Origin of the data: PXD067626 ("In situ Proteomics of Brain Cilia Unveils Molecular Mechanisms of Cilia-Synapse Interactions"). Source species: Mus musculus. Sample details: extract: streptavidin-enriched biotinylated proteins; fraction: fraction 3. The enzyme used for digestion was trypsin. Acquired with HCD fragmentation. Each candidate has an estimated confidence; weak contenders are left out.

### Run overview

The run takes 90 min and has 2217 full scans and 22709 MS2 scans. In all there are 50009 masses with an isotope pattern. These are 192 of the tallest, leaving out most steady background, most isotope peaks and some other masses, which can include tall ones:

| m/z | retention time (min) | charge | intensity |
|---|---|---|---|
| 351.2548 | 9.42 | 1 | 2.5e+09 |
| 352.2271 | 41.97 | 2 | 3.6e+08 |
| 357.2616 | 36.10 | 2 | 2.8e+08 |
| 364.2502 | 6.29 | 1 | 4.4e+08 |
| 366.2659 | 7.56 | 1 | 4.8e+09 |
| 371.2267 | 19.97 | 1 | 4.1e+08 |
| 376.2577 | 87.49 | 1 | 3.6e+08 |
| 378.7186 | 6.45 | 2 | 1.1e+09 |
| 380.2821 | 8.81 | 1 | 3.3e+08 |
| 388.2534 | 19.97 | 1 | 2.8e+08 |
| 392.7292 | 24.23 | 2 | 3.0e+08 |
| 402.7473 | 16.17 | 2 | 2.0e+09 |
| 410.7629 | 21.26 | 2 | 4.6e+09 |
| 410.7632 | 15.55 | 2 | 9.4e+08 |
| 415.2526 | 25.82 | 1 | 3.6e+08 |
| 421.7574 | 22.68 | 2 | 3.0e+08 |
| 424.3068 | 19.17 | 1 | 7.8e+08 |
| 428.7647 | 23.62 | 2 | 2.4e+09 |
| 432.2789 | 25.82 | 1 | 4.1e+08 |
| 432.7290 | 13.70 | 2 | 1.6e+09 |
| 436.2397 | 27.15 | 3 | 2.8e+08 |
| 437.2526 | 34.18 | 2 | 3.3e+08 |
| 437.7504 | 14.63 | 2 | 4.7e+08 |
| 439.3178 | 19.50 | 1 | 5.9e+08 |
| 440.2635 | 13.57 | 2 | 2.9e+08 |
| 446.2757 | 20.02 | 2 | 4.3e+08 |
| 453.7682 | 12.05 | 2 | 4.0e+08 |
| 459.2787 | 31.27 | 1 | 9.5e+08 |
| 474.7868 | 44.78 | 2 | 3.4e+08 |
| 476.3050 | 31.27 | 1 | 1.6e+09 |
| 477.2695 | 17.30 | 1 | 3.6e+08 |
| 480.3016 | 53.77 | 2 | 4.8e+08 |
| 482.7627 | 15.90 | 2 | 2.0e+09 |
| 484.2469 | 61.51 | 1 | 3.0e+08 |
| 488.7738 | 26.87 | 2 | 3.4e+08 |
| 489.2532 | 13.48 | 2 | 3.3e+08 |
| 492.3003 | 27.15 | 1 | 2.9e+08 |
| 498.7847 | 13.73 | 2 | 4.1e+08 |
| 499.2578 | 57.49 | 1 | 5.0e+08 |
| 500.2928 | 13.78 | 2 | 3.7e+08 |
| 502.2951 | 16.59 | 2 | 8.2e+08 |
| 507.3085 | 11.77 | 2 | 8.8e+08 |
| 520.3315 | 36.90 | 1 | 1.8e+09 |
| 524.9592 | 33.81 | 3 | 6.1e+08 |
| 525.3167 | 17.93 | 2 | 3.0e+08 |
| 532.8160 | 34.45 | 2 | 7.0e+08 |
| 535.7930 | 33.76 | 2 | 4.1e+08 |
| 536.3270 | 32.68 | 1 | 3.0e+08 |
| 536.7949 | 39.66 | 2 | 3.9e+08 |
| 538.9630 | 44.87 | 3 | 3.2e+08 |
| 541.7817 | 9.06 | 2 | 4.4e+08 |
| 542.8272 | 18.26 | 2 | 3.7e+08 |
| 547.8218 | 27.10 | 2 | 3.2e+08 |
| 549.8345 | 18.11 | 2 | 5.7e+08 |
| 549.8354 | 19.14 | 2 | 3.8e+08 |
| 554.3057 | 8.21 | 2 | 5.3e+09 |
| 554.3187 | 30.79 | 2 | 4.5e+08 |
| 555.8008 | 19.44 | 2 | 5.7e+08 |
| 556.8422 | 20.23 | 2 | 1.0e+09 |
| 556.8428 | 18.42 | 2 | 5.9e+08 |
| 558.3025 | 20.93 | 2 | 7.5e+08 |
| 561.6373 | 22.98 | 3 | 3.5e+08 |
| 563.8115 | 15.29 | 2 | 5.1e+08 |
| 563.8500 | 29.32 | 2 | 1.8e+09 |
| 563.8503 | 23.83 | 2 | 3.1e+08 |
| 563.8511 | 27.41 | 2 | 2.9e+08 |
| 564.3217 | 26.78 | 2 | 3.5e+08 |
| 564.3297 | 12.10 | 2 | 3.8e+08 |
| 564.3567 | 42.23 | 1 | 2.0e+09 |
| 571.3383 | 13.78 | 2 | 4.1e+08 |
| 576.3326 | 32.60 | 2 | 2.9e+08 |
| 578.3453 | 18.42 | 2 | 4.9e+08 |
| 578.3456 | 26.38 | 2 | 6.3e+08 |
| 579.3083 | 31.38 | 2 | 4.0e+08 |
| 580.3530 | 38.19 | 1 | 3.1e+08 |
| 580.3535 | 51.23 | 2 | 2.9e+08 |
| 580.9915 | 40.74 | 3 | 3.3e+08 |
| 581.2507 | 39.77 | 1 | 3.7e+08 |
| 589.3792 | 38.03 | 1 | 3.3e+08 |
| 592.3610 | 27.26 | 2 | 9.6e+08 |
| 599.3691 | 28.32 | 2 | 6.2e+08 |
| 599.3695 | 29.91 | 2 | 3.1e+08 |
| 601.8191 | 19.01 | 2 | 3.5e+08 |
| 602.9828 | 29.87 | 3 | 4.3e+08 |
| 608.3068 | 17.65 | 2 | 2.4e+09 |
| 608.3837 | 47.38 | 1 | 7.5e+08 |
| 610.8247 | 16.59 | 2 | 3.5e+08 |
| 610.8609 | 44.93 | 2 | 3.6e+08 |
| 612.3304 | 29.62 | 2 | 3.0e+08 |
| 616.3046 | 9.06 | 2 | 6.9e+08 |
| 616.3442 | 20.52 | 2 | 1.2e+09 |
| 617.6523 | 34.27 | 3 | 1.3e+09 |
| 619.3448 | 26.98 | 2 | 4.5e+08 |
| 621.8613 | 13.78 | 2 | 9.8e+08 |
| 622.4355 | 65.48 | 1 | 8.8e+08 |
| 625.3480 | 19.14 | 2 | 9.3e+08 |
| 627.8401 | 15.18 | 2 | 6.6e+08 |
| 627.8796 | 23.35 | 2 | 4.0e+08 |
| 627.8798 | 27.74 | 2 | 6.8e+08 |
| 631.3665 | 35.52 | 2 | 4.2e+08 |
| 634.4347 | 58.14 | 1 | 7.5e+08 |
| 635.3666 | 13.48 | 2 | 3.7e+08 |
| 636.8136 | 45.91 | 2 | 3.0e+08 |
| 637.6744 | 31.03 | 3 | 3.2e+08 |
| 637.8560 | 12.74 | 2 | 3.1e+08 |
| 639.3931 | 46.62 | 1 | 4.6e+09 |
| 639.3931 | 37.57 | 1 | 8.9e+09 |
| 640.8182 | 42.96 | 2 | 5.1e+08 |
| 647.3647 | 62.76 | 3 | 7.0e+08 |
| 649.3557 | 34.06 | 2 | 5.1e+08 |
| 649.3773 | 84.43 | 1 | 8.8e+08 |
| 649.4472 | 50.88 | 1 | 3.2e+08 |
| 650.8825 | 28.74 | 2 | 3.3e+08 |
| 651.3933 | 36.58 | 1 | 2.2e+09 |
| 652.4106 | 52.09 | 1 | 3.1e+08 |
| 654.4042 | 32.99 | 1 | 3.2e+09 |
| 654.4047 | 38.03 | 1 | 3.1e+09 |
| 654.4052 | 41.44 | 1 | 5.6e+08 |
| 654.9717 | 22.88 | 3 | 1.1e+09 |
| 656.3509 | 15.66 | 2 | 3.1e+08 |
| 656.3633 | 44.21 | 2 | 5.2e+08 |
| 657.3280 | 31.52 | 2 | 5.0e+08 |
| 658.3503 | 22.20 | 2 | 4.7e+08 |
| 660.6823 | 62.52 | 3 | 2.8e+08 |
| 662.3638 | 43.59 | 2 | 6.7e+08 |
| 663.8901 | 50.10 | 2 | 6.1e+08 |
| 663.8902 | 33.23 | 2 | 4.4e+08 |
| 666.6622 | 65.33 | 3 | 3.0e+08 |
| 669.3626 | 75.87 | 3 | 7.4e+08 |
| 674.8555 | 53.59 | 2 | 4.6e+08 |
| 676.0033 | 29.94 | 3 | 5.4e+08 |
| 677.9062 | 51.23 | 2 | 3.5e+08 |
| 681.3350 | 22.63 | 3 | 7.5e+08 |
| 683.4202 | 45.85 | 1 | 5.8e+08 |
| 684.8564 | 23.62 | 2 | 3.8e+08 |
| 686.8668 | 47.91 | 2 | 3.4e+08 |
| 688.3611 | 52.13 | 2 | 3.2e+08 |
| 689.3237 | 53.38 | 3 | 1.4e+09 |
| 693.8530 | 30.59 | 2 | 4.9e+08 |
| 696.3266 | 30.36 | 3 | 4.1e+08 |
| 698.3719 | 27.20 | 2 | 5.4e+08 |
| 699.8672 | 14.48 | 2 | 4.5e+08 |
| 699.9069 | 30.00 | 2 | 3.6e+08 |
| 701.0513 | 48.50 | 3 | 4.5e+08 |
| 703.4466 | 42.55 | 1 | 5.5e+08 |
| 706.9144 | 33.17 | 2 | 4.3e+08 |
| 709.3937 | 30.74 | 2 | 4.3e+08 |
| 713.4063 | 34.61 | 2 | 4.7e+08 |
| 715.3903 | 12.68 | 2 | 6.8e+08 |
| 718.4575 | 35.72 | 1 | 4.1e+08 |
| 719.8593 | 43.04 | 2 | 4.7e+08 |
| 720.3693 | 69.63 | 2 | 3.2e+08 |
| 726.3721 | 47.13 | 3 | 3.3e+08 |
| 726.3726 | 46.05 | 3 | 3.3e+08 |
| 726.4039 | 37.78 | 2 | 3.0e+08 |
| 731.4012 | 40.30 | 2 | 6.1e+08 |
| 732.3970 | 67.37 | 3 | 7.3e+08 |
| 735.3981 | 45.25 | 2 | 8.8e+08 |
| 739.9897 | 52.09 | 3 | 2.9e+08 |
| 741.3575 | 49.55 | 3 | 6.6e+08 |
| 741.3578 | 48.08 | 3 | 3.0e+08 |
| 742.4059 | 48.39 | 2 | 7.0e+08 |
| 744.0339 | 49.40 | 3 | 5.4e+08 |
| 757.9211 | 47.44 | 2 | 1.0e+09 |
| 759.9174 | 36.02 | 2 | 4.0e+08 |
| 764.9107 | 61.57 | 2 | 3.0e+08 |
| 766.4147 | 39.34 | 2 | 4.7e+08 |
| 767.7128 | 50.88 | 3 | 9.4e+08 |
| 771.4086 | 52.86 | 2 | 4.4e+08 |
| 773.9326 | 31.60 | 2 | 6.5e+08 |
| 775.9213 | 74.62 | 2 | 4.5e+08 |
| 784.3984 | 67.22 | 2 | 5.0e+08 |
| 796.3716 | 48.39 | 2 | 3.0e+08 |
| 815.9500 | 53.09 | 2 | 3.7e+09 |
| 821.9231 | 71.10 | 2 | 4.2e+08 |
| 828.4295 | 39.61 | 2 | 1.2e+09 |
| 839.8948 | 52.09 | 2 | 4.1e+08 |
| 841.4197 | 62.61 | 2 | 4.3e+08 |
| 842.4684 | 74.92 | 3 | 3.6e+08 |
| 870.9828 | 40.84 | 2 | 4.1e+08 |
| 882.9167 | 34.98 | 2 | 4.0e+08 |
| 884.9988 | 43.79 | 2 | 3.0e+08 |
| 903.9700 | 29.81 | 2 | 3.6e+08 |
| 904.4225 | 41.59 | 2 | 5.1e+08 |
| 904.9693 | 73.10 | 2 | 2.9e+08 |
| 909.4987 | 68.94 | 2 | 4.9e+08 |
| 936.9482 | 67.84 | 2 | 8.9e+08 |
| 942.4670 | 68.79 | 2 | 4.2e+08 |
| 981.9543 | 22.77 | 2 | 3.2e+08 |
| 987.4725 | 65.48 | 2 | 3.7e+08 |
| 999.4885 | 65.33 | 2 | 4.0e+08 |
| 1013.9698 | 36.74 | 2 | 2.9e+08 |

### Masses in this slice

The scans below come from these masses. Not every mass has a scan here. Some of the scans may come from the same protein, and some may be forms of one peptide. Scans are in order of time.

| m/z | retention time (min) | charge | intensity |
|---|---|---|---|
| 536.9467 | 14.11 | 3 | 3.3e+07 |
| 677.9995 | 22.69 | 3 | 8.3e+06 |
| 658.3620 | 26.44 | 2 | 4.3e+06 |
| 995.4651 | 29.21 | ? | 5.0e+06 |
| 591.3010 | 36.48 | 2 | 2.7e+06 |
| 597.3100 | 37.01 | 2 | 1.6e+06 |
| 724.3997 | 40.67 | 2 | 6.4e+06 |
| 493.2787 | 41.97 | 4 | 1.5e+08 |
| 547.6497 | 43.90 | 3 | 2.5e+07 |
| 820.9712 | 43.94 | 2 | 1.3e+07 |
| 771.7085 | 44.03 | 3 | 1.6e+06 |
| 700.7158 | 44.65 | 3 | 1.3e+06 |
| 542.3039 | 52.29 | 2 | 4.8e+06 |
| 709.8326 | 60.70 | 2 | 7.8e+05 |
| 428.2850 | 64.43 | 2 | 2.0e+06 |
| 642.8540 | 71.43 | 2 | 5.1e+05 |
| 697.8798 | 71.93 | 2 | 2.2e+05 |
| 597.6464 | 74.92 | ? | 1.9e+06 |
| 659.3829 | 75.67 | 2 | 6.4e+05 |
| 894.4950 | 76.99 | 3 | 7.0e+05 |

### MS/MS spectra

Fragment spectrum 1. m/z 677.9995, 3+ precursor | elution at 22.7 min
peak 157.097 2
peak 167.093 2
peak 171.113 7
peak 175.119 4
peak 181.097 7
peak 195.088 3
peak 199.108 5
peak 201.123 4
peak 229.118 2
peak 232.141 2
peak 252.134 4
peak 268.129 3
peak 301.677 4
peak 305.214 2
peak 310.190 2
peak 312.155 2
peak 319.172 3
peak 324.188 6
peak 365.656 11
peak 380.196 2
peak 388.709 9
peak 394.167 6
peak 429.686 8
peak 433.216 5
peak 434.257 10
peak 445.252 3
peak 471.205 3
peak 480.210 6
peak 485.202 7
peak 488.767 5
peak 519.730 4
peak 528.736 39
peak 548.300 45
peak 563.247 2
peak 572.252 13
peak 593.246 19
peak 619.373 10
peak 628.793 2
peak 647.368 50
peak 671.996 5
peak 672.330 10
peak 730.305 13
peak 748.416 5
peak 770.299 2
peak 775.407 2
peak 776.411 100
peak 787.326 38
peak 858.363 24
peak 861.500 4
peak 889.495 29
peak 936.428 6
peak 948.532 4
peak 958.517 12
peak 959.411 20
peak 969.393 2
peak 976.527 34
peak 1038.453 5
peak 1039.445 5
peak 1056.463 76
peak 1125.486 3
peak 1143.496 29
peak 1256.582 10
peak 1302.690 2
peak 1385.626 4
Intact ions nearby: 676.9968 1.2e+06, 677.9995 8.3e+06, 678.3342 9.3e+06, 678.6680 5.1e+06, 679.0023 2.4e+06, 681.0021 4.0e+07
Interpretation: [TMTpro]-ENVELSPTAGHC[Carbamidomethyl]NSGR
Match confidence: very high
From: Neurofibromin (Nf1, Q04690)
Annotated peaks:
| m/z | ion |
|---|---|
| 776.411 | b(4) |
| 1056.463 | y(10) |
| 647.368 | b(3) |
| 548.300 | b(2) |
| 528.736 | y(10) 2+ |
| 787.326 | y(7) |
| 976.527 | b(6) |
| 1143.496 | y(11) |
| 889.495 | b(5) |
| 858.363 | y(8) |
| 959.411 | y(9) |
| 593.246 | y(5) |
| 730.305 | y(6) |
| 572.252 | y(11) 2+ |
| 958.517 | b(6)-H2O |
| 365.656 | y(6) 2+ |
| 1256.582 | y(12) |
| 672.330 | prec-NH3 3+ |
| 434.257 | b(1) |
| 619.373 | a(3) |
| 429.686 | y(8) 2+ |
| 171.113 | internal PT-CO |
| 181.097 | internal PT-H2O |
| 394.167 | y(7) 2+ |
| 480.210 | y(9) 2+ |
| 433.216 | y(4) |
| 1039.445 | y(10)-NH3 |
| 671.996 | prec-H2O 3+ |
| 748.416 | a(4) |
| 1038.453 | y(10)-H2O |
| 199.108 | internal PT |
| 175.119 | y(1) |
| 519.730 | y(10)-H2O 2+ |
| 861.500 | a(5) |
| 948.532 | a(6) |
| 201.123 | internal LS |
| 1385.626 | y(13) |
| 1125.486 | y(11)-H2O |
| 195.088 | internal GH |
| 471.205 | y(9)-H2O 2+ |
| 319.172 | y(3) |
| 232.141 | y(2) |
| 628.793 | y(12) 2+ |
| 1302.690 | b(10) |
| 167.093 | internal GH-CO |
| 563.247 | y(11)-H2O 2+ |
| 229.118 | internal VE |
| 770.299 | y(7)-NH3 |
| 305.214 | whole tag |

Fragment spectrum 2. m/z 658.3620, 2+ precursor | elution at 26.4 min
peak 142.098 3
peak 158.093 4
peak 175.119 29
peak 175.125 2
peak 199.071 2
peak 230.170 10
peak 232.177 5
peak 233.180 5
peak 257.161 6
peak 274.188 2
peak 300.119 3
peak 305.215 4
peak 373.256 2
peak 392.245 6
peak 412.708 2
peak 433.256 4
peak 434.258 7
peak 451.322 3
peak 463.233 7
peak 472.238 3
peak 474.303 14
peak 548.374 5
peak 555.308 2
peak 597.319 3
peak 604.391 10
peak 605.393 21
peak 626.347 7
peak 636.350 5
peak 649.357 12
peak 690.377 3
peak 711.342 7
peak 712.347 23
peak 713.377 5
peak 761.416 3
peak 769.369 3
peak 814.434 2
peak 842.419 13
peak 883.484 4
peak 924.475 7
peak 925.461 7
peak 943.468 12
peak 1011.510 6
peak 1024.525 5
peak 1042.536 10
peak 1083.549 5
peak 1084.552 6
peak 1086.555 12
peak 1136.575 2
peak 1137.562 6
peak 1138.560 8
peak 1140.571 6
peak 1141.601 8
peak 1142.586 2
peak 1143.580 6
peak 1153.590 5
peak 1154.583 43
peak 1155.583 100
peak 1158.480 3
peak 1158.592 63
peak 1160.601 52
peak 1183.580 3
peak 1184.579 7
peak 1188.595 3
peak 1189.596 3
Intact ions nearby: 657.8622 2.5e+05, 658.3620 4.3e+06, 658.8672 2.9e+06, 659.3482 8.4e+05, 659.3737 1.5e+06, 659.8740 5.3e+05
Interpretation: [TMTpro]-SYASETVVR
Match confidence: very high
From: Glial fibrillary acidic protein (Gfap, P03995)
Annotated peaks:
| m/z | ion |
|---|---|
| 175.119 | y(1) |
| 474.303 | y(4) |
| 842.419 | b(5) |
| 943.468 | b(6) |
| 649.357 | prec-H2O 2+ |
| 1042.536 | b(7) |
| 1141.601 | b(8) |
| 924.475 | y(8) |
| 925.461 | b(6)-H2O |
| 626.347 | b(3) |
| 392.245 | b(1) |
| 257.161 | y(2)-NH3 |
| 1024.525 | b(7)-H2O |
| 713.377 | b(4) |
| 305.215 | whole tag |
| 158.093 | y(1)-NH3 |
| 761.416 | y(7) |
| 690.377 | y(6) |
| 373.256 | y(3) |
| 274.188 | y(2) |
| 555.308 | b(2) |

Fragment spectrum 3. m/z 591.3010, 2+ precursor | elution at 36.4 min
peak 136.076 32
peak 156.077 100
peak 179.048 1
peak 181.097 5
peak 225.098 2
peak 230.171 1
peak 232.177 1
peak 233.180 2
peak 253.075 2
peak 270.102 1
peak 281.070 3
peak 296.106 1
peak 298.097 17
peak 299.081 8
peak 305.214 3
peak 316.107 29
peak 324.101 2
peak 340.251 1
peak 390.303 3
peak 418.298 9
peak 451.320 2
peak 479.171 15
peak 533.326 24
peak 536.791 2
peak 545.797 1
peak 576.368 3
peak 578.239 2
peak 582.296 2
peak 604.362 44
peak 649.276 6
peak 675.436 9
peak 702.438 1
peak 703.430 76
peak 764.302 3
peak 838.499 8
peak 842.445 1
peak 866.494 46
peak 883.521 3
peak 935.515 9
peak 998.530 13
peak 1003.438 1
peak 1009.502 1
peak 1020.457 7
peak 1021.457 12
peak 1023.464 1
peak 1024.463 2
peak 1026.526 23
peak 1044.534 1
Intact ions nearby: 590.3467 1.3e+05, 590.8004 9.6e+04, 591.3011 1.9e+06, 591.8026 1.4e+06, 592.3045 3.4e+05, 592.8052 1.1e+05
Interpretation: [TMTpro]-IDAVYC[Carbamidomethyl]H
Match confidence: very high
From: Neurofibromin (Nf1, Q04690)
Annotated peaks:
| m/z | ion |
|---|---|
| 156.077 | y(1) |
| 703.430 | b(4) |
| 866.494 | b(5) |
| 604.362 | b(3) |
| 136.076 | imm Y |
| 316.107 | y(2) |
| 533.326 | b(2) |
| 1026.526 | b(6) |
| 298.097 | y(2)-H2O |
| 479.171 | y(3) |
| 998.530 | a(6) |
| 675.436 | a(4) |
| 418.298 | b(1) |
| 838.499 | a(5) |
| 649.276 | y(5) |
| 390.303 | a(1) |
| 764.302 | y(6) |
| 576.368 | a(3) |
| 305.214 | whole tag |
| 578.239 | y(4) |
| 582.296 | prec-H2O 2+ |
| 324.101 | internal YC[Carbamidomethyl] |
| 296.106 | internal YC[Carbamidomethyl]-CO |

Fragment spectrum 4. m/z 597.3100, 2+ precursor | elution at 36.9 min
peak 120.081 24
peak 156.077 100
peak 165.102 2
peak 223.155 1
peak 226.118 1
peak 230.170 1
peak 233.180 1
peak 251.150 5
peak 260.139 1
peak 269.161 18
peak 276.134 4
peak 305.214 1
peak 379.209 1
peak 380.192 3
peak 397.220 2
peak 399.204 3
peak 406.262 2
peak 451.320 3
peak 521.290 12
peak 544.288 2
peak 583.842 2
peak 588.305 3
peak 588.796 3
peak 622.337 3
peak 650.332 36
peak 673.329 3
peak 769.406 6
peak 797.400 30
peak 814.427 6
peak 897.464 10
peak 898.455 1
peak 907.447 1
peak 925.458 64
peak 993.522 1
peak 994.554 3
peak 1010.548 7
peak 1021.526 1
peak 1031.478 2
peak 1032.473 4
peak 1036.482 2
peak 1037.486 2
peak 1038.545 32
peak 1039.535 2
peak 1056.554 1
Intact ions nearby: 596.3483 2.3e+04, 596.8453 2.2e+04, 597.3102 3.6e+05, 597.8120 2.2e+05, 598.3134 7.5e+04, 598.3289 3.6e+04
Interpretation: [TMTpro]-TDEFQLH
Match confidence: very high
From: Non-selective voltage-gated ion channel VDAC1 (Vdac1, Q60932)
Annotated peaks:
| m/z | ion |
|---|---|
| 156.077 | y(1) |
| 925.458 | b(5) |
| 650.332 | b(3) |
| 1038.545 | b(6) |
| 797.400 | b(4) |
| 120.081 | imm F |
| 269.161 | y(2) |
| 521.290 | b(2) |
| 897.464 | a(5) |
| 1010.548 | a(6) |
| 769.406 | a(4) |
| 251.150 | y(2)-H2O |
| 276.134 | internal FQ |
| 380.192 | y(3)-NH3 |
| 588.796 | prec-NH3 2+ |
| 622.337 | a(3) |
| 673.329 | y(5) |
| 588.305 | prec-H2O 2+ |
| 406.262 | b(1) |
| 544.288 | y(4) |
| 397.220 | y(3) |
| 379.209 | y(3)-H2O |
| 1021.526 | b(6)-NH3 |
| 907.447 | b(5)-H2O |
| 305.214 | whole tag |

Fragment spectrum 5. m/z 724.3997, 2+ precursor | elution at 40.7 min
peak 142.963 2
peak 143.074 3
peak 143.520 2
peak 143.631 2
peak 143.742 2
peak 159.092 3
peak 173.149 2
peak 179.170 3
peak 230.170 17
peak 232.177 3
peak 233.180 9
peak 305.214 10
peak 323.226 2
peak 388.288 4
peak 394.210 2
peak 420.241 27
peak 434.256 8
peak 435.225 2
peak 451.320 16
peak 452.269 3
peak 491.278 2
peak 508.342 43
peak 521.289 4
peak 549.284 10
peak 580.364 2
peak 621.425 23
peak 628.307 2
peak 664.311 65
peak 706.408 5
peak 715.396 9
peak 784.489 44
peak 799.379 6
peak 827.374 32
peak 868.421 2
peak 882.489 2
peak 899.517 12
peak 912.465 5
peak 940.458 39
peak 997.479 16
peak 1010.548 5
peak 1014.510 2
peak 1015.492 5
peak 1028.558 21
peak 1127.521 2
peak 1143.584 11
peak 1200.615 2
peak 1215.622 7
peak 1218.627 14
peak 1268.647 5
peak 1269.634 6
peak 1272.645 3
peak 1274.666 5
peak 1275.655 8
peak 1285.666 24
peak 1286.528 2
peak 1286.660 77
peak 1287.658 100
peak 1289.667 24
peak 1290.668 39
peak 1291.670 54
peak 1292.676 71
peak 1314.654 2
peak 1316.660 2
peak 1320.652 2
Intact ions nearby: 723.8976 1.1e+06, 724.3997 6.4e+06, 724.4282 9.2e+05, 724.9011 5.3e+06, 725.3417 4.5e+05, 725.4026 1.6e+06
Interpretation: [TMTpro]-DEDYLGK[TMTpro]
Match confidence: very high
From: SEC23-interacting protein (Sec23ip, Q6NZC7)
Annotated peaks:
| m/z | ion |
|---|---|
| 664.311 | b(3) |
| 784.489 | y(4) |
| 508.342 | y(2) |
| 940.458 | b(5) |
| 827.374 | b(4) |
| 420.241 | b(1) |
| 621.425 | y(3) |
| 1028.558 | y(6) |
| 451.320 | y(1) |
| 997.479 | b(6) |
| 899.517 | y(5) |
| 549.284 | b(2) |
| 305.214 | whole tag |
| 715.396 | prec-H2O 2+ |
| 799.379 | a(4) |
| 1010.548 | y(6)-H2O |
| 912.465 | a(5) |
| 521.289 | a(2) |
| 882.489 | y(5)-NH3 |

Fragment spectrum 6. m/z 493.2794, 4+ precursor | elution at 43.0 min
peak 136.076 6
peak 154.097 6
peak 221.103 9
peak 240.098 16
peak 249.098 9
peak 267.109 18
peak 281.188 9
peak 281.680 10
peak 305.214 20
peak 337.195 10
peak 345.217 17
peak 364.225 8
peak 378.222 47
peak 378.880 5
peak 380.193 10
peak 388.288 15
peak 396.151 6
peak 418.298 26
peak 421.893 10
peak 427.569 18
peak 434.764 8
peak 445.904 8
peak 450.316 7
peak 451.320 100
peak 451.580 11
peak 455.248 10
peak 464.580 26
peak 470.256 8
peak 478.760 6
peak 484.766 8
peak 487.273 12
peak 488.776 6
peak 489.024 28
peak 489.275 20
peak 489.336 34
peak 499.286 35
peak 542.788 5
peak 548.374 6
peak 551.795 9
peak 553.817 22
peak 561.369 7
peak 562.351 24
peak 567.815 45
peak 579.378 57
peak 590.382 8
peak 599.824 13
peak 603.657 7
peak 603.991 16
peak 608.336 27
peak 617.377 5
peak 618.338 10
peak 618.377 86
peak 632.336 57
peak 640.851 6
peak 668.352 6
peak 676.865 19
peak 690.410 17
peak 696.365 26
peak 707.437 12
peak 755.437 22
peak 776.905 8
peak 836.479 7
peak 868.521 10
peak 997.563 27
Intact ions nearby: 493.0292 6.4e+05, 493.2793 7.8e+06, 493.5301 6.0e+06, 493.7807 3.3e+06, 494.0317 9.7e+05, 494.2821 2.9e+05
Interpretation: [TMTpro]-LAEHIEHEQQK[TMTpro]
Match confidence: very high
From: Neurofibromin (Nf1, Q04690)
Annotated peaks:
| m/z | ion |
|---|---|
| 451.320 | y(1) |
| 618.377 | b(3) |
| 579.378 | y(2) |
| 632.336 | b(8) 2+ |
| 378.222 | b(4) 2+ |
| 567.815 | b(7) 2+ |
| 499.286 | b(6) 2+ |
| 489.336 | b(2) |
| 489.024 | prec-NH3 4+ |
| 997.563 | b(6) |
| 608.336 | y(7) 2+ |
| 418.298 | b(1) |
| 696.365 | b(9) 2+ |
| 464.580 | b(9) 3+ |
| 562.351 | y(2)-NH3 |
| 755.437 | b(4) |
| 489.275 | prec-NH3 4+ M+1 |
| 305.214 | whole tag |
| 676.865 | y(8) 2+ |
| 267.109 | internal EH |
| 690.410 | y(3)-NH3 |
| 599.824 | y(7)-NH3 2+ |
| 707.437 | y(3) |
| 487.273 | y(5) 2+ |
| 451.580 | y(8) 3+ |
| 421.893 | b(8) 3+ |
| 281.680 | y(2)-NH3 2+ |
| 380.193 | internal EHI |
| 868.521 | b(5) |
| 249.098 | internal EH-H2O |
| 551.795 | y(6) 2+ |
| 776.905 | y(10) 2+ |
| 434.764 | b(5) 2+ |
| 590.382 | a(3) |
| 561.369 | y(2)-H2O |
| 836.479 | y(4) |
| 668.352 | y(8)-NH3 2+ |
| 488.776 | prec-H2O 4+ |
| 478.760 | y(5)-NH3 2+ |
| 396.151 | internal EHE |
| 378.880 | b(7) 3+ |
| 542.788 | y(6)-H2O 2+ |

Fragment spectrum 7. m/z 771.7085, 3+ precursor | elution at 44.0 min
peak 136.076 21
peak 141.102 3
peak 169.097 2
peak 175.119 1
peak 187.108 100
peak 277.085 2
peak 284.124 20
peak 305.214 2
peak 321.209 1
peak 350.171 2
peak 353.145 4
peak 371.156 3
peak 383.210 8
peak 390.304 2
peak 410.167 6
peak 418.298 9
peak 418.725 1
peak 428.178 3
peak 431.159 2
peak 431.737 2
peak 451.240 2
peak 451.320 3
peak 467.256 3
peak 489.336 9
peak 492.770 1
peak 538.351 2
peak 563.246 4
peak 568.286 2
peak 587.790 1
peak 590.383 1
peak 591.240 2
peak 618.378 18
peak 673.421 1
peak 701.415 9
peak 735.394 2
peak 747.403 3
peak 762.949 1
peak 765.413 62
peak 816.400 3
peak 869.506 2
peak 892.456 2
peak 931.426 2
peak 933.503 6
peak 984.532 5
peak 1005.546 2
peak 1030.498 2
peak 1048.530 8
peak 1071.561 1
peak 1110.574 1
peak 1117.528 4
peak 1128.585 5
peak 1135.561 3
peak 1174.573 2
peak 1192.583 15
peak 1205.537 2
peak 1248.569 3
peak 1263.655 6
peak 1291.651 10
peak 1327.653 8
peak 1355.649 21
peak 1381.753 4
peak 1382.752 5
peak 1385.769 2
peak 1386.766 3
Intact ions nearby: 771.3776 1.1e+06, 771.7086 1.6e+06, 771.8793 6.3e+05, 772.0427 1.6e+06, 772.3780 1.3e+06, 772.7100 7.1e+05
Interpretation: [TMTpro]-SATGNTTQMSVDHDEFLR
Match confidence: high
From: Neurofibromin (Nf1, Q04690)
Annotated peaks:
| m/z | ion |
|---|---|
| 1048.530 | b(8)-NH3 |
| 1117.528 | y(9) |
| 816.400 | y(6) |
| 1248.569 | y(10) |
| 931.426 | y(7) |
| 735.394 | b(5) |
| 305.214 | whole tag |
| 1030.498 | y(8) |
| 175.119 | y(1) |

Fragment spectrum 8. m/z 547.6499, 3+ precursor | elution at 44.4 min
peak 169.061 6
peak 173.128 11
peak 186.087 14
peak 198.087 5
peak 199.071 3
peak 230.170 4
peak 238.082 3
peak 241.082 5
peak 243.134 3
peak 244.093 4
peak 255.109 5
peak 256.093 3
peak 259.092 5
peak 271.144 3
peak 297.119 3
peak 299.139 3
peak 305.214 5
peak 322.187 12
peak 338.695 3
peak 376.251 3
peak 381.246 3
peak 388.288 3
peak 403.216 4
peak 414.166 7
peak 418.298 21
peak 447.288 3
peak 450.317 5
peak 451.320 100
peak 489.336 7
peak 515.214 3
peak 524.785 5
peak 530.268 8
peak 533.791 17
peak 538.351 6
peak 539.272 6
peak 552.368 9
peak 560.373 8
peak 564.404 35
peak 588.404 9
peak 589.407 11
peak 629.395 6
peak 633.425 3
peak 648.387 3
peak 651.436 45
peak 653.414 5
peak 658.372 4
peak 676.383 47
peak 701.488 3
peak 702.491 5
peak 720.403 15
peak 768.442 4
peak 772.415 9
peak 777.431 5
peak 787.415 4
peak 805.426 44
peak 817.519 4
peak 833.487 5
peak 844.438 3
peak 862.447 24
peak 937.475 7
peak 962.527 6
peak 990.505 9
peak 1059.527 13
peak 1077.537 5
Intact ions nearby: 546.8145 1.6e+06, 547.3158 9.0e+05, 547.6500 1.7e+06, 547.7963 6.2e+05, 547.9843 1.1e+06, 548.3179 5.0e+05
Interpretation: [TMTpro]-LEEEGQSLK[TMTpro]
Match confidence: very high
From: Glial fibrillary acidic protein (Gfap, P03995)
Annotated peaks:
| m/z | ion |
|---|---|
| 451.320 | y(1) |
| 676.383 | b(3) |
| 651.436 | y(3) |
| 805.426 | b(4) |
| 564.404 | y(2) |
| 862.447 | b(5) |
| 418.298 | b(1) |
| 186.087 | internal GQ |
| 1059.527 | b(7)-H2O |
| 990.505 | b(6) |
| 241.082 | internal EE-H2O |
| 259.092 | internal EE |
| 777.431 | a(4) |
| 305.214 | whole tag |
| 1077.537 | b(7) |
| 787.415 | b(4)-H2O |
| 658.372 | b(3)-H2O |
| 381.246 | y(4)-H2O 2+ |
| 633.425 | y(3)-H2O |
| 648.387 | a(3) |
| 844.438 | b(5)-H2O |

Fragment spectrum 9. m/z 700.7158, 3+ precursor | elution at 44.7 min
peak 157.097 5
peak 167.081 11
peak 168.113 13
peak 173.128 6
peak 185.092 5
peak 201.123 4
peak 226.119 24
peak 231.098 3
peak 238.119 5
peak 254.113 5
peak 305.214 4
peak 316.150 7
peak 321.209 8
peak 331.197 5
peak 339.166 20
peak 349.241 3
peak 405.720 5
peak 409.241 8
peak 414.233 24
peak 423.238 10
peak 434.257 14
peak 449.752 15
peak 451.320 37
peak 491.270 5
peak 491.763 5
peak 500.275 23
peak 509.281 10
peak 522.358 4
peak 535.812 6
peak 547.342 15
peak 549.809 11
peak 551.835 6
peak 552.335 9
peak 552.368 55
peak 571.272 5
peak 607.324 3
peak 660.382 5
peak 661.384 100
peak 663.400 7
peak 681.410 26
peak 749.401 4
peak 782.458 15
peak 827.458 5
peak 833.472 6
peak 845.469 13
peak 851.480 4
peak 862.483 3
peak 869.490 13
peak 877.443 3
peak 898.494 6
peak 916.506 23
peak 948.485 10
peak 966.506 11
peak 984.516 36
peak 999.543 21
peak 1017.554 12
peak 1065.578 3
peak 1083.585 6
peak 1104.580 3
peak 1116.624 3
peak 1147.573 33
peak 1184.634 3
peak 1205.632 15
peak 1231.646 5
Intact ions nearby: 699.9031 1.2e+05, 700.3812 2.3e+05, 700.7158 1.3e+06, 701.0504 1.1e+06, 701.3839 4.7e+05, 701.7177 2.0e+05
Interpretation: [TMTpro]-EINPSATVDSTETK[TMTpro]
Match confidence: very high
From: Serine/threonine-protein kinase Nek1 (Nek1, P51954)
Annotated peaks:
| m/z | ion |
|---|---|
| 661.384 | b(3) |
| 552.368 | y(2) |
| 451.320 | y(1) |
| 984.516 | y(6) |
| 681.410 | y(3) |
| 916.506 | b(6) |
| 999.543 | b(7)-H2O |
| 547.342 | b(2) |
| 782.458 | y(4) |
| 434.257 | b(1) |
| 845.469 | b(5) |
| 869.490 | y(5) |
| 1017.554 | b(7) |
| 966.506 | y(6)-H2O |
| 167.081 | internal PS-H2O |
| 316.150 | internal TVD |
| 663.400 | y(3)-H2O |
| 173.128 | internal TV-CO |
| 1083.585 | y(7) |
| 898.494 | b(6)-H2O |
| 1231.646 | b(9) |
| 827.458 | b(5)-H2O |
| 185.092 | internal PS |
| 157.097 | internal PS-CO |
| 571.272 | internal PSATVD |
| 851.480 | y(5)-H2O |
| 201.123 | internal TV |
| 305.214 | whole tag |
| 1116.624 | b(8) |
| 231.098 | internal TE |
| 1184.634 | y(8) |
| 1065.578 | y(7)-H2O |

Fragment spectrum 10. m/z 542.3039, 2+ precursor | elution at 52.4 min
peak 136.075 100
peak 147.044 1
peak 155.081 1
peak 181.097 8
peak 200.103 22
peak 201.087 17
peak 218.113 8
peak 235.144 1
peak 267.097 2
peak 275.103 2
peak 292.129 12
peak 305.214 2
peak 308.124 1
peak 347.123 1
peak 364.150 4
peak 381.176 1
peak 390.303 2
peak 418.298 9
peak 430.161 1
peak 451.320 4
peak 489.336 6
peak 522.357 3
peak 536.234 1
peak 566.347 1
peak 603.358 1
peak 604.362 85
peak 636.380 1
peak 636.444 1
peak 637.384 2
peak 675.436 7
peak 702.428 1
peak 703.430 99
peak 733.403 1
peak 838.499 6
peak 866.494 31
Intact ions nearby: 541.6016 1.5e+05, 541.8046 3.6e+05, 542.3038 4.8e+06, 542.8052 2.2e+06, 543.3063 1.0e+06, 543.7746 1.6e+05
Interpretation: [TMTpro]-LADVYQA
Match confidence: high
From: Glial fibrillary acidic protein (Gfap, P03995)
Annotated peaks:
| m/z | ion |
|---|---|
| 136.075 | imm Y |
| 703.430 | b(4) |
| 604.362 | b(3) |
| 866.494 | b(5) |
| 200.103 | y(2)-H2O |
| 201.087 | y(2)-NH3 |
| 292.129 | internal YQ |
| 418.298 | b(1) |
| 218.113 | y(2) |
| 675.436 | a(4) |
| 838.499 | a(5) |
| 489.336 | b(2) |
| 364.150 | y(3)-NH3 |
| 390.303 | a(1) |
| 305.214 | whole tag |
| 381.176 | y(3) |

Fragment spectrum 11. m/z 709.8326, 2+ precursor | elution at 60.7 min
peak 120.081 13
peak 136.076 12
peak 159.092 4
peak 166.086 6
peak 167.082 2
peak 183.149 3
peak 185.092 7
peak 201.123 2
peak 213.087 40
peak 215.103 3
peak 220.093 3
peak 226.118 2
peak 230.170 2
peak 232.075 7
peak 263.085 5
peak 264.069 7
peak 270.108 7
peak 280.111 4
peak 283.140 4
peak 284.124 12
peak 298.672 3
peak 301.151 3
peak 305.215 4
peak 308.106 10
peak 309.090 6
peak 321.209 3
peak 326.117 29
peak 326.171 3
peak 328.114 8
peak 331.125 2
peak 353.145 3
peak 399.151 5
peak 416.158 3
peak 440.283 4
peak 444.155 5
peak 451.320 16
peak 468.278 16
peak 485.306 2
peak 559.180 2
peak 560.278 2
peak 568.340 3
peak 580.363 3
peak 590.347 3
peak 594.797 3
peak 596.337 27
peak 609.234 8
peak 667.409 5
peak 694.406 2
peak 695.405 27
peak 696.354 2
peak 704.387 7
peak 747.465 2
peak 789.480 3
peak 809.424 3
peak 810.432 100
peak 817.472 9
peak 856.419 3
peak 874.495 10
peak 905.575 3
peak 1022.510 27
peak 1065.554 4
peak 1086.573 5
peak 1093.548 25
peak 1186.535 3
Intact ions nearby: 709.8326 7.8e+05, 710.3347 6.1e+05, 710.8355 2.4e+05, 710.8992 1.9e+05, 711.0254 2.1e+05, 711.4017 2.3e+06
Interpretation: [TMTpro]-YQVDPDAC[Carbamidomethyl]F
Match confidence: very high
From: Non-selective voltage-gated ion channel VDAC1 (Vdac1, Q60932)
Annotated peaks:
| m/z | ion |
|---|---|
| 810.432 | b(4) |
| 213.087 | internal DP |
| 326.117 | y(2) |
| 596.337 | b(2) |
| 1022.510 | b(6) |
| 695.405 | b(3) |
| 1093.548 | b(7) |
| 468.278 | b(1) |
| 120.081 | imm F |
| 284.124 | internal PDA |
| 136.076 | imm Y |
| 308.106 | y(2)-H2O |
| 609.234 | y(5) |
| 328.114 | internal DPD |
| 185.092 | internal DP-CO |
| 232.075 | internal AC[Carbamidomethyl] |
| 166.086 | y(1) |
| 444.155 | internal PDAC[Carbamidomethyl] |
| 399.151 | internal DPDA |
| 667.409 | a(3) |
| 1065.554 | a(7) |
| 305.215 | whole tag |
| 440.283 | a(1) |
| 215.103 | internal VD |
| 568.340 | a(2) |

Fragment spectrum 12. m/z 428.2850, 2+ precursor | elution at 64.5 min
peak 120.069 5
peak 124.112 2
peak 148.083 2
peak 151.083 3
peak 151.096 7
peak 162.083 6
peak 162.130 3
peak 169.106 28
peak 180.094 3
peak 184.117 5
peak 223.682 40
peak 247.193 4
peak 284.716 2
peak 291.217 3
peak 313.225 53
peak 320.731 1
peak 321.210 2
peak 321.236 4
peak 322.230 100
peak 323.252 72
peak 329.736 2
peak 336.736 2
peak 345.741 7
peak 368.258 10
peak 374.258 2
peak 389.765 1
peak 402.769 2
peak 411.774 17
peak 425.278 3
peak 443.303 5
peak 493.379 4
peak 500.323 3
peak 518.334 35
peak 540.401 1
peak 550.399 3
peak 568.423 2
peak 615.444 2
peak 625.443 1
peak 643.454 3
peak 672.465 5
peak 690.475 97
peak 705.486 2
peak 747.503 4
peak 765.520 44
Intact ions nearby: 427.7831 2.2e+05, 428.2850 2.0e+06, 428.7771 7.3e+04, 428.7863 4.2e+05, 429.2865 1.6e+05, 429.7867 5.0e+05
Interpretation: not identified

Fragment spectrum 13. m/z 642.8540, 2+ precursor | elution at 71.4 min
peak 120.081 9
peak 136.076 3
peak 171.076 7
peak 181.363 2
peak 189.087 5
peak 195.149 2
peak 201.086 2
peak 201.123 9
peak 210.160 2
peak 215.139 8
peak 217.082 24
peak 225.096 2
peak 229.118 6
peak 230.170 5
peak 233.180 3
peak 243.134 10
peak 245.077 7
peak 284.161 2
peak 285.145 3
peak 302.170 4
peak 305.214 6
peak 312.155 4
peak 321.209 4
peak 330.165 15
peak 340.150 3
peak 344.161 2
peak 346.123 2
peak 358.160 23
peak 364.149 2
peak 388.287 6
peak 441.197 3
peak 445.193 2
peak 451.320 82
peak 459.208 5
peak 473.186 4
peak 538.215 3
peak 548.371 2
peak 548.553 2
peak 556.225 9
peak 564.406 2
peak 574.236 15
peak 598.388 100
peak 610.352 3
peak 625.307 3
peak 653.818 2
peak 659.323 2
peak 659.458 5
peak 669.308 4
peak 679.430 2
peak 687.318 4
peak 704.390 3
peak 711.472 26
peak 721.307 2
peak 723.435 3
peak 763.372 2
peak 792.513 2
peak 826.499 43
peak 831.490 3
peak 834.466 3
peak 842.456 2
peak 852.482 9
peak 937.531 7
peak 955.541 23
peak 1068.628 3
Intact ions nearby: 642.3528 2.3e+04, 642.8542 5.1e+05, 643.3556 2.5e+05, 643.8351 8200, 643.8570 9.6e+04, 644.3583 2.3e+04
Interpretation: TDIEDLFK[TMTpro]
Match confidence: very high
From: 1-phosphatidylinositol 4,5-bisphosphate phosphodiesterase (Plcb4, Q91UZ1)
Annotated peaks:
| m/z | ion |
|---|---|
| 598.388 | y(2) |
| 451.320 | y(1) |
| 826.499 | y(4) |
| 711.472 | y(3) |
| 217.082 | b(2) |
| 358.160 | internal DIE |
| 955.541 | y(5) |
| 330.165 | b(3) |
| 574.236 | b(5) |
| 243.134 | internal IE |
| 201.123 | internal DI-CO |
| 556.225 | b(5)-H2O |
| 120.081 | imm F |
| 215.139 | internal IE-CO |
| 245.077 | internal ED |
| 937.531 | y(5)-H2O |
| 229.118 | internal DI |
| 305.214 | whole tag |
| 459.208 | b(4) |
| 189.087 | a(2) |
| 669.308 | b(6)-H2O |
| 687.318 | b(6) |
| 302.170 | a(3) |
| 312.155 | b(3)-H2O |
| 473.186 | internal DIED |
| 340.150 | internal DIE-H2O |
| 441.197 | b(4)-H2O |
| 1068.628 | y(6) |
| 659.323 | a(6) |

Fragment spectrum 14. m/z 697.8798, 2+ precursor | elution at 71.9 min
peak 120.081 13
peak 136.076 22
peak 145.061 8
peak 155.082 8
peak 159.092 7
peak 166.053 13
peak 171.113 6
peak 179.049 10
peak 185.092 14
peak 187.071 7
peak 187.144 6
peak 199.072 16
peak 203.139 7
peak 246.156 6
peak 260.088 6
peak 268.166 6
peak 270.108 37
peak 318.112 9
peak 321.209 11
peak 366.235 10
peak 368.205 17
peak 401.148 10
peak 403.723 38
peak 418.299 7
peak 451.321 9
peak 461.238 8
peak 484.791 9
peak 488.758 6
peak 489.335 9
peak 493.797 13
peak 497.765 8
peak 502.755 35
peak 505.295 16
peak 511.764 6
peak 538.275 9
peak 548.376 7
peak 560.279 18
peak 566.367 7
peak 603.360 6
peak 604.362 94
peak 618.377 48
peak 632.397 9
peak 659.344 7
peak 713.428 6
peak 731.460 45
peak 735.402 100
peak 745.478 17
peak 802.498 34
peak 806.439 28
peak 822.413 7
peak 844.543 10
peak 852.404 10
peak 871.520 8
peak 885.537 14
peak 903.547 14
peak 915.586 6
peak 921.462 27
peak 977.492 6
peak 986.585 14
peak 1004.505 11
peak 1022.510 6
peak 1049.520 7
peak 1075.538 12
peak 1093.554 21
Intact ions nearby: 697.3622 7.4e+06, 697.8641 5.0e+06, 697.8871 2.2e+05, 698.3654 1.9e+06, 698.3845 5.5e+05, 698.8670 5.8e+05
Interpretation: [TMTpro]-AEVMADTAVAL
Match confidence: very high
From: Neurofibromin (Nf1, Q04690)
Annotated peaks:
| m/z | ion |
|---|---|
| 735.402 | b(4) |
| 604.362 | b(3) |
| 806.439 | b(5) |
| 921.462 | b(6) |
| 1093.554 | b(8) |
| 505.295 | b(2) |
| 1075.538 | b(8)-H2O |
| 1004.505 | b(7)-H2O |
| 318.112 | internal MAD |
| 203.139 | y(2) |
| 1022.510 | b(7) |

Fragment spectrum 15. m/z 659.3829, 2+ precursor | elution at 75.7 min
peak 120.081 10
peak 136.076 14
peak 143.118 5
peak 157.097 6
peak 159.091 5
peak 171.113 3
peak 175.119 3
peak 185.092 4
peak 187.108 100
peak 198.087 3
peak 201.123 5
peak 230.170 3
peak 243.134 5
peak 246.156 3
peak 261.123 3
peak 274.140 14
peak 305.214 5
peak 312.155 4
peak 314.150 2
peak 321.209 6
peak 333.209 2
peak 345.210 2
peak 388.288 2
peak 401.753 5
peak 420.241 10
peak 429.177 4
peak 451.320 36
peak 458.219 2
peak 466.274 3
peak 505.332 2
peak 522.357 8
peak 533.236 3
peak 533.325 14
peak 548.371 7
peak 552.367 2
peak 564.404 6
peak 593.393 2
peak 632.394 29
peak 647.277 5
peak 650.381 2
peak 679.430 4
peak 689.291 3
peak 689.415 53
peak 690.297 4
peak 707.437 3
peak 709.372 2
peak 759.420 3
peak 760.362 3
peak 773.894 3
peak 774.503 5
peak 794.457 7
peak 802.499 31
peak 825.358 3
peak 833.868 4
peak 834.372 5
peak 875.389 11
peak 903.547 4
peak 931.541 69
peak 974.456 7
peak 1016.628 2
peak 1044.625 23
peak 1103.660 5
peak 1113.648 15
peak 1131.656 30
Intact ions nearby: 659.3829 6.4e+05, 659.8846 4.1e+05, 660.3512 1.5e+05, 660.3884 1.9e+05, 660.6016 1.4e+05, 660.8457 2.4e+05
Interpretation: [TMTpro]-DLVGLELSPA
Match confidence: very high
From: Neurofibromin (Nf1, Q04690)
Annotated peaks:
| m/z | ion |
|---|---|
| 187.108 | y(2) |
| 931.541 | b(6) |
| 689.415 | b(4) |
| 802.499 | b(5) |
| 1131.656 | b(8) |
| 632.394 | b(3) |
| 1044.625 | b(7) |
| 1113.648 | b(8)-H2O |
| 533.325 | b(2) |
| 274.140 | y(3) |
| 420.241 | b(1) |
| 157.097 | internal VG |
| 201.123 | internal LS |
| 305.214 | whole tag |
| 774.503 | a(5) |
| 1103.660 | a(8) |
| 243.134 | internal LE |
| 143.118 | internal GL-CO |
| 903.547 | a(6) |
| 185.092 | internal SP |
| 171.113 | internal GL |
| 505.332 | a(2) |
| 1016.628 | a(7) |
| 650.381 | prec-H2O 2+ |

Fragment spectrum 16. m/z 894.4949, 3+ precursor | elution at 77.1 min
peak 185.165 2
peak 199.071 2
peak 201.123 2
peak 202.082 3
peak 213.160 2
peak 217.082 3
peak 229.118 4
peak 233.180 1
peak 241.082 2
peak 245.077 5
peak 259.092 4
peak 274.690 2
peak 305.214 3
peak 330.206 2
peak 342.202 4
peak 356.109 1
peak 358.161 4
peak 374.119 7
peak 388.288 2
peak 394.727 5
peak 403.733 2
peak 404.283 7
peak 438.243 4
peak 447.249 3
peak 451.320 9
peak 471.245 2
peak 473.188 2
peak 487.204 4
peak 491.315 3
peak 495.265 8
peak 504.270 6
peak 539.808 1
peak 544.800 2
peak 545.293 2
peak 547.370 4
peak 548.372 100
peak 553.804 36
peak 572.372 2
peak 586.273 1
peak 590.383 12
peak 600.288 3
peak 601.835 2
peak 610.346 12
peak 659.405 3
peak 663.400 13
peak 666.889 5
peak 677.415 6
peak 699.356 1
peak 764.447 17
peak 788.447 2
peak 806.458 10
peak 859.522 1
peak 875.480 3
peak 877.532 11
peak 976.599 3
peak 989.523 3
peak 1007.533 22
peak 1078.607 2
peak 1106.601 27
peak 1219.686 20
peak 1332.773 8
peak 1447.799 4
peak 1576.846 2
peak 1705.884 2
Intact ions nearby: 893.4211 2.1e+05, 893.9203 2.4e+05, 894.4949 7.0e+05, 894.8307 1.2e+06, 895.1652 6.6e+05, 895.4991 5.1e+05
Interpretation: [TMTpro]-VSVSESNVLLDEEVLTDPK[TMTpro]
Match confidence: very high
From: Neurofibromin (Nf1, Q04690)
Annotated peaks:
| m/z | ion |
|---|---|
| 548.372 | y(2) |
| 1106.601 | b(8) |
| 1007.533 | b(7) |
| 1219.686 | b(9) |
| 764.447 | y(4) |
| 663.400 | y(3) |
| 590.383 | b(3) |
| 877.532 | y(5) |
| 806.458 | b(5) |
| 451.320 | y(1) |
| 1332.773 | b(10) |
| 374.119 | internal DEE |
| 404.283 | b(1) |
| 677.415 | b(4) |
| 245.077 | internal DE |
| 259.092 | internal EE |
| 229.118 | internal LD |
| 487.204 | internal LDEE |
| 1447.799 | b(11) |
| 358.161 | internal LDE |
| 342.202 | internal LLD |
| 875.480 | b(6)-H2O |
| 491.315 | b(2) |
| 217.082 | internal SE |
| 305.214 | whole tag |
| 976.599 | y(6) |
| 659.405 | b(4)-H2O |
| 202.082 | internal SN |
| 989.523 | b(7)-H2O |
| 199.071 | internal SE-H2O |
| 471.245 | internal LLDE |
| 1705.884 | b(13) |
| 473.188 | internal DEEV |
| 213.160 | internal VL |
| 274.690 | y(2) 2+ |
| 1078.607 | a(8) |
| 572.372 | b(3)-H2O |
| 1576.846 | b(12) |
| 241.082 | internal EE-H2O |
| 788.447 | y(11) 2+ |
| 185.165 | internal VL-CO |
| 201.123 | internal LD-CO |
| 356.109 | internal DEE-H2O |
| 859.522 | y(5)-H2O |

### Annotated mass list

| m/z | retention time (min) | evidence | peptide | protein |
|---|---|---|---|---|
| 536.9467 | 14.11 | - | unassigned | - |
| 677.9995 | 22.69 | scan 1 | [TMTpro]-ENVELSPTAGHC[Carbamidomethyl]NSGR | Nf1 |
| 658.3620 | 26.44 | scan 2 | [TMTpro]-SYASETVVR | Gfap |
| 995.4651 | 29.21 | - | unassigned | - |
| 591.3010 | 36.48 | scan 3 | [TMTpro]-IDAVYC[Carbamidomethyl]H | Nf1 |
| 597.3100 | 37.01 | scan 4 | [TMTpro]-TDEFQLH | Vdac1 |
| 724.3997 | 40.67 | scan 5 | [TMTpro]-DEDYLGK[TMTpro] | Sec23ip |
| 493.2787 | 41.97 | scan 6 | [TMTpro]-LAEHIEHEQQK[TMTpro] | Nf1 |
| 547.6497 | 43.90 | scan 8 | [TMTpro]-LEEEGQSLK[TMTpro] | Gfap |
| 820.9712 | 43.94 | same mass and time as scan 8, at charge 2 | [TMTpro]-LEEEGQSLK[TMTpro] | Gfap |
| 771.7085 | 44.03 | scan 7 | [TMTpro]-SATGNTTQMSVDHDEFLR | Nf1 |
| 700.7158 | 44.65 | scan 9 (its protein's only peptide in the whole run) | [TMTpro]-EINPSATVDSTETK[TMTpro] | Nek1 (rests on one peptide) |
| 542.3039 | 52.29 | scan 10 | [TMTpro]-LADVYQA | Gfap |
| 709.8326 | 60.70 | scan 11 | [TMTpro]-YQVDPDAC[Carbamidomethyl]F | Vdac1 |
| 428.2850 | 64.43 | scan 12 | unassigned | - |
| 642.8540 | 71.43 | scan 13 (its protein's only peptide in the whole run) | TDIEDLFK[TMTpro] | Plcb4 (rests on one peptide) |
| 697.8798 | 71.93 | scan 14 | [TMTpro]-AEVMADTAVAL | Nf1 |
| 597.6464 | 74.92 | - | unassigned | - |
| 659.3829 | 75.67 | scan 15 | [TMTpro]-DLVGLELSPA | Nf1 |
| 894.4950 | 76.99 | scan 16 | [TMTpro]-VSVSESNVLLDEEVLTDPK[TMTpro] | Nf1 |

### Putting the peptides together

- Scans 1, 3, 6, 7, 14, 15 and 16: 7 peptides of Neurofibromin (Nf1, Q04690). These scans cover residues 429-435, 635-652, 921-930, 1717-1727, 2030-2040, 2598-2616 and 2799-2814 of its 2841 residues.
- Scans 2, 8 and 10: 3 peptides of Glial fibrillary acidic protein (Gfap, P03995). These scans cover residues 12-20, 109-115 and 328-336 of its 430 residues.
- Scans 4 and 11: 2 peptides of Non-selective voltage-gated ion channel VDAC1 (Vdac1, Q60932). These scans cover residues 188-194 and 238-246 of its 296 residues.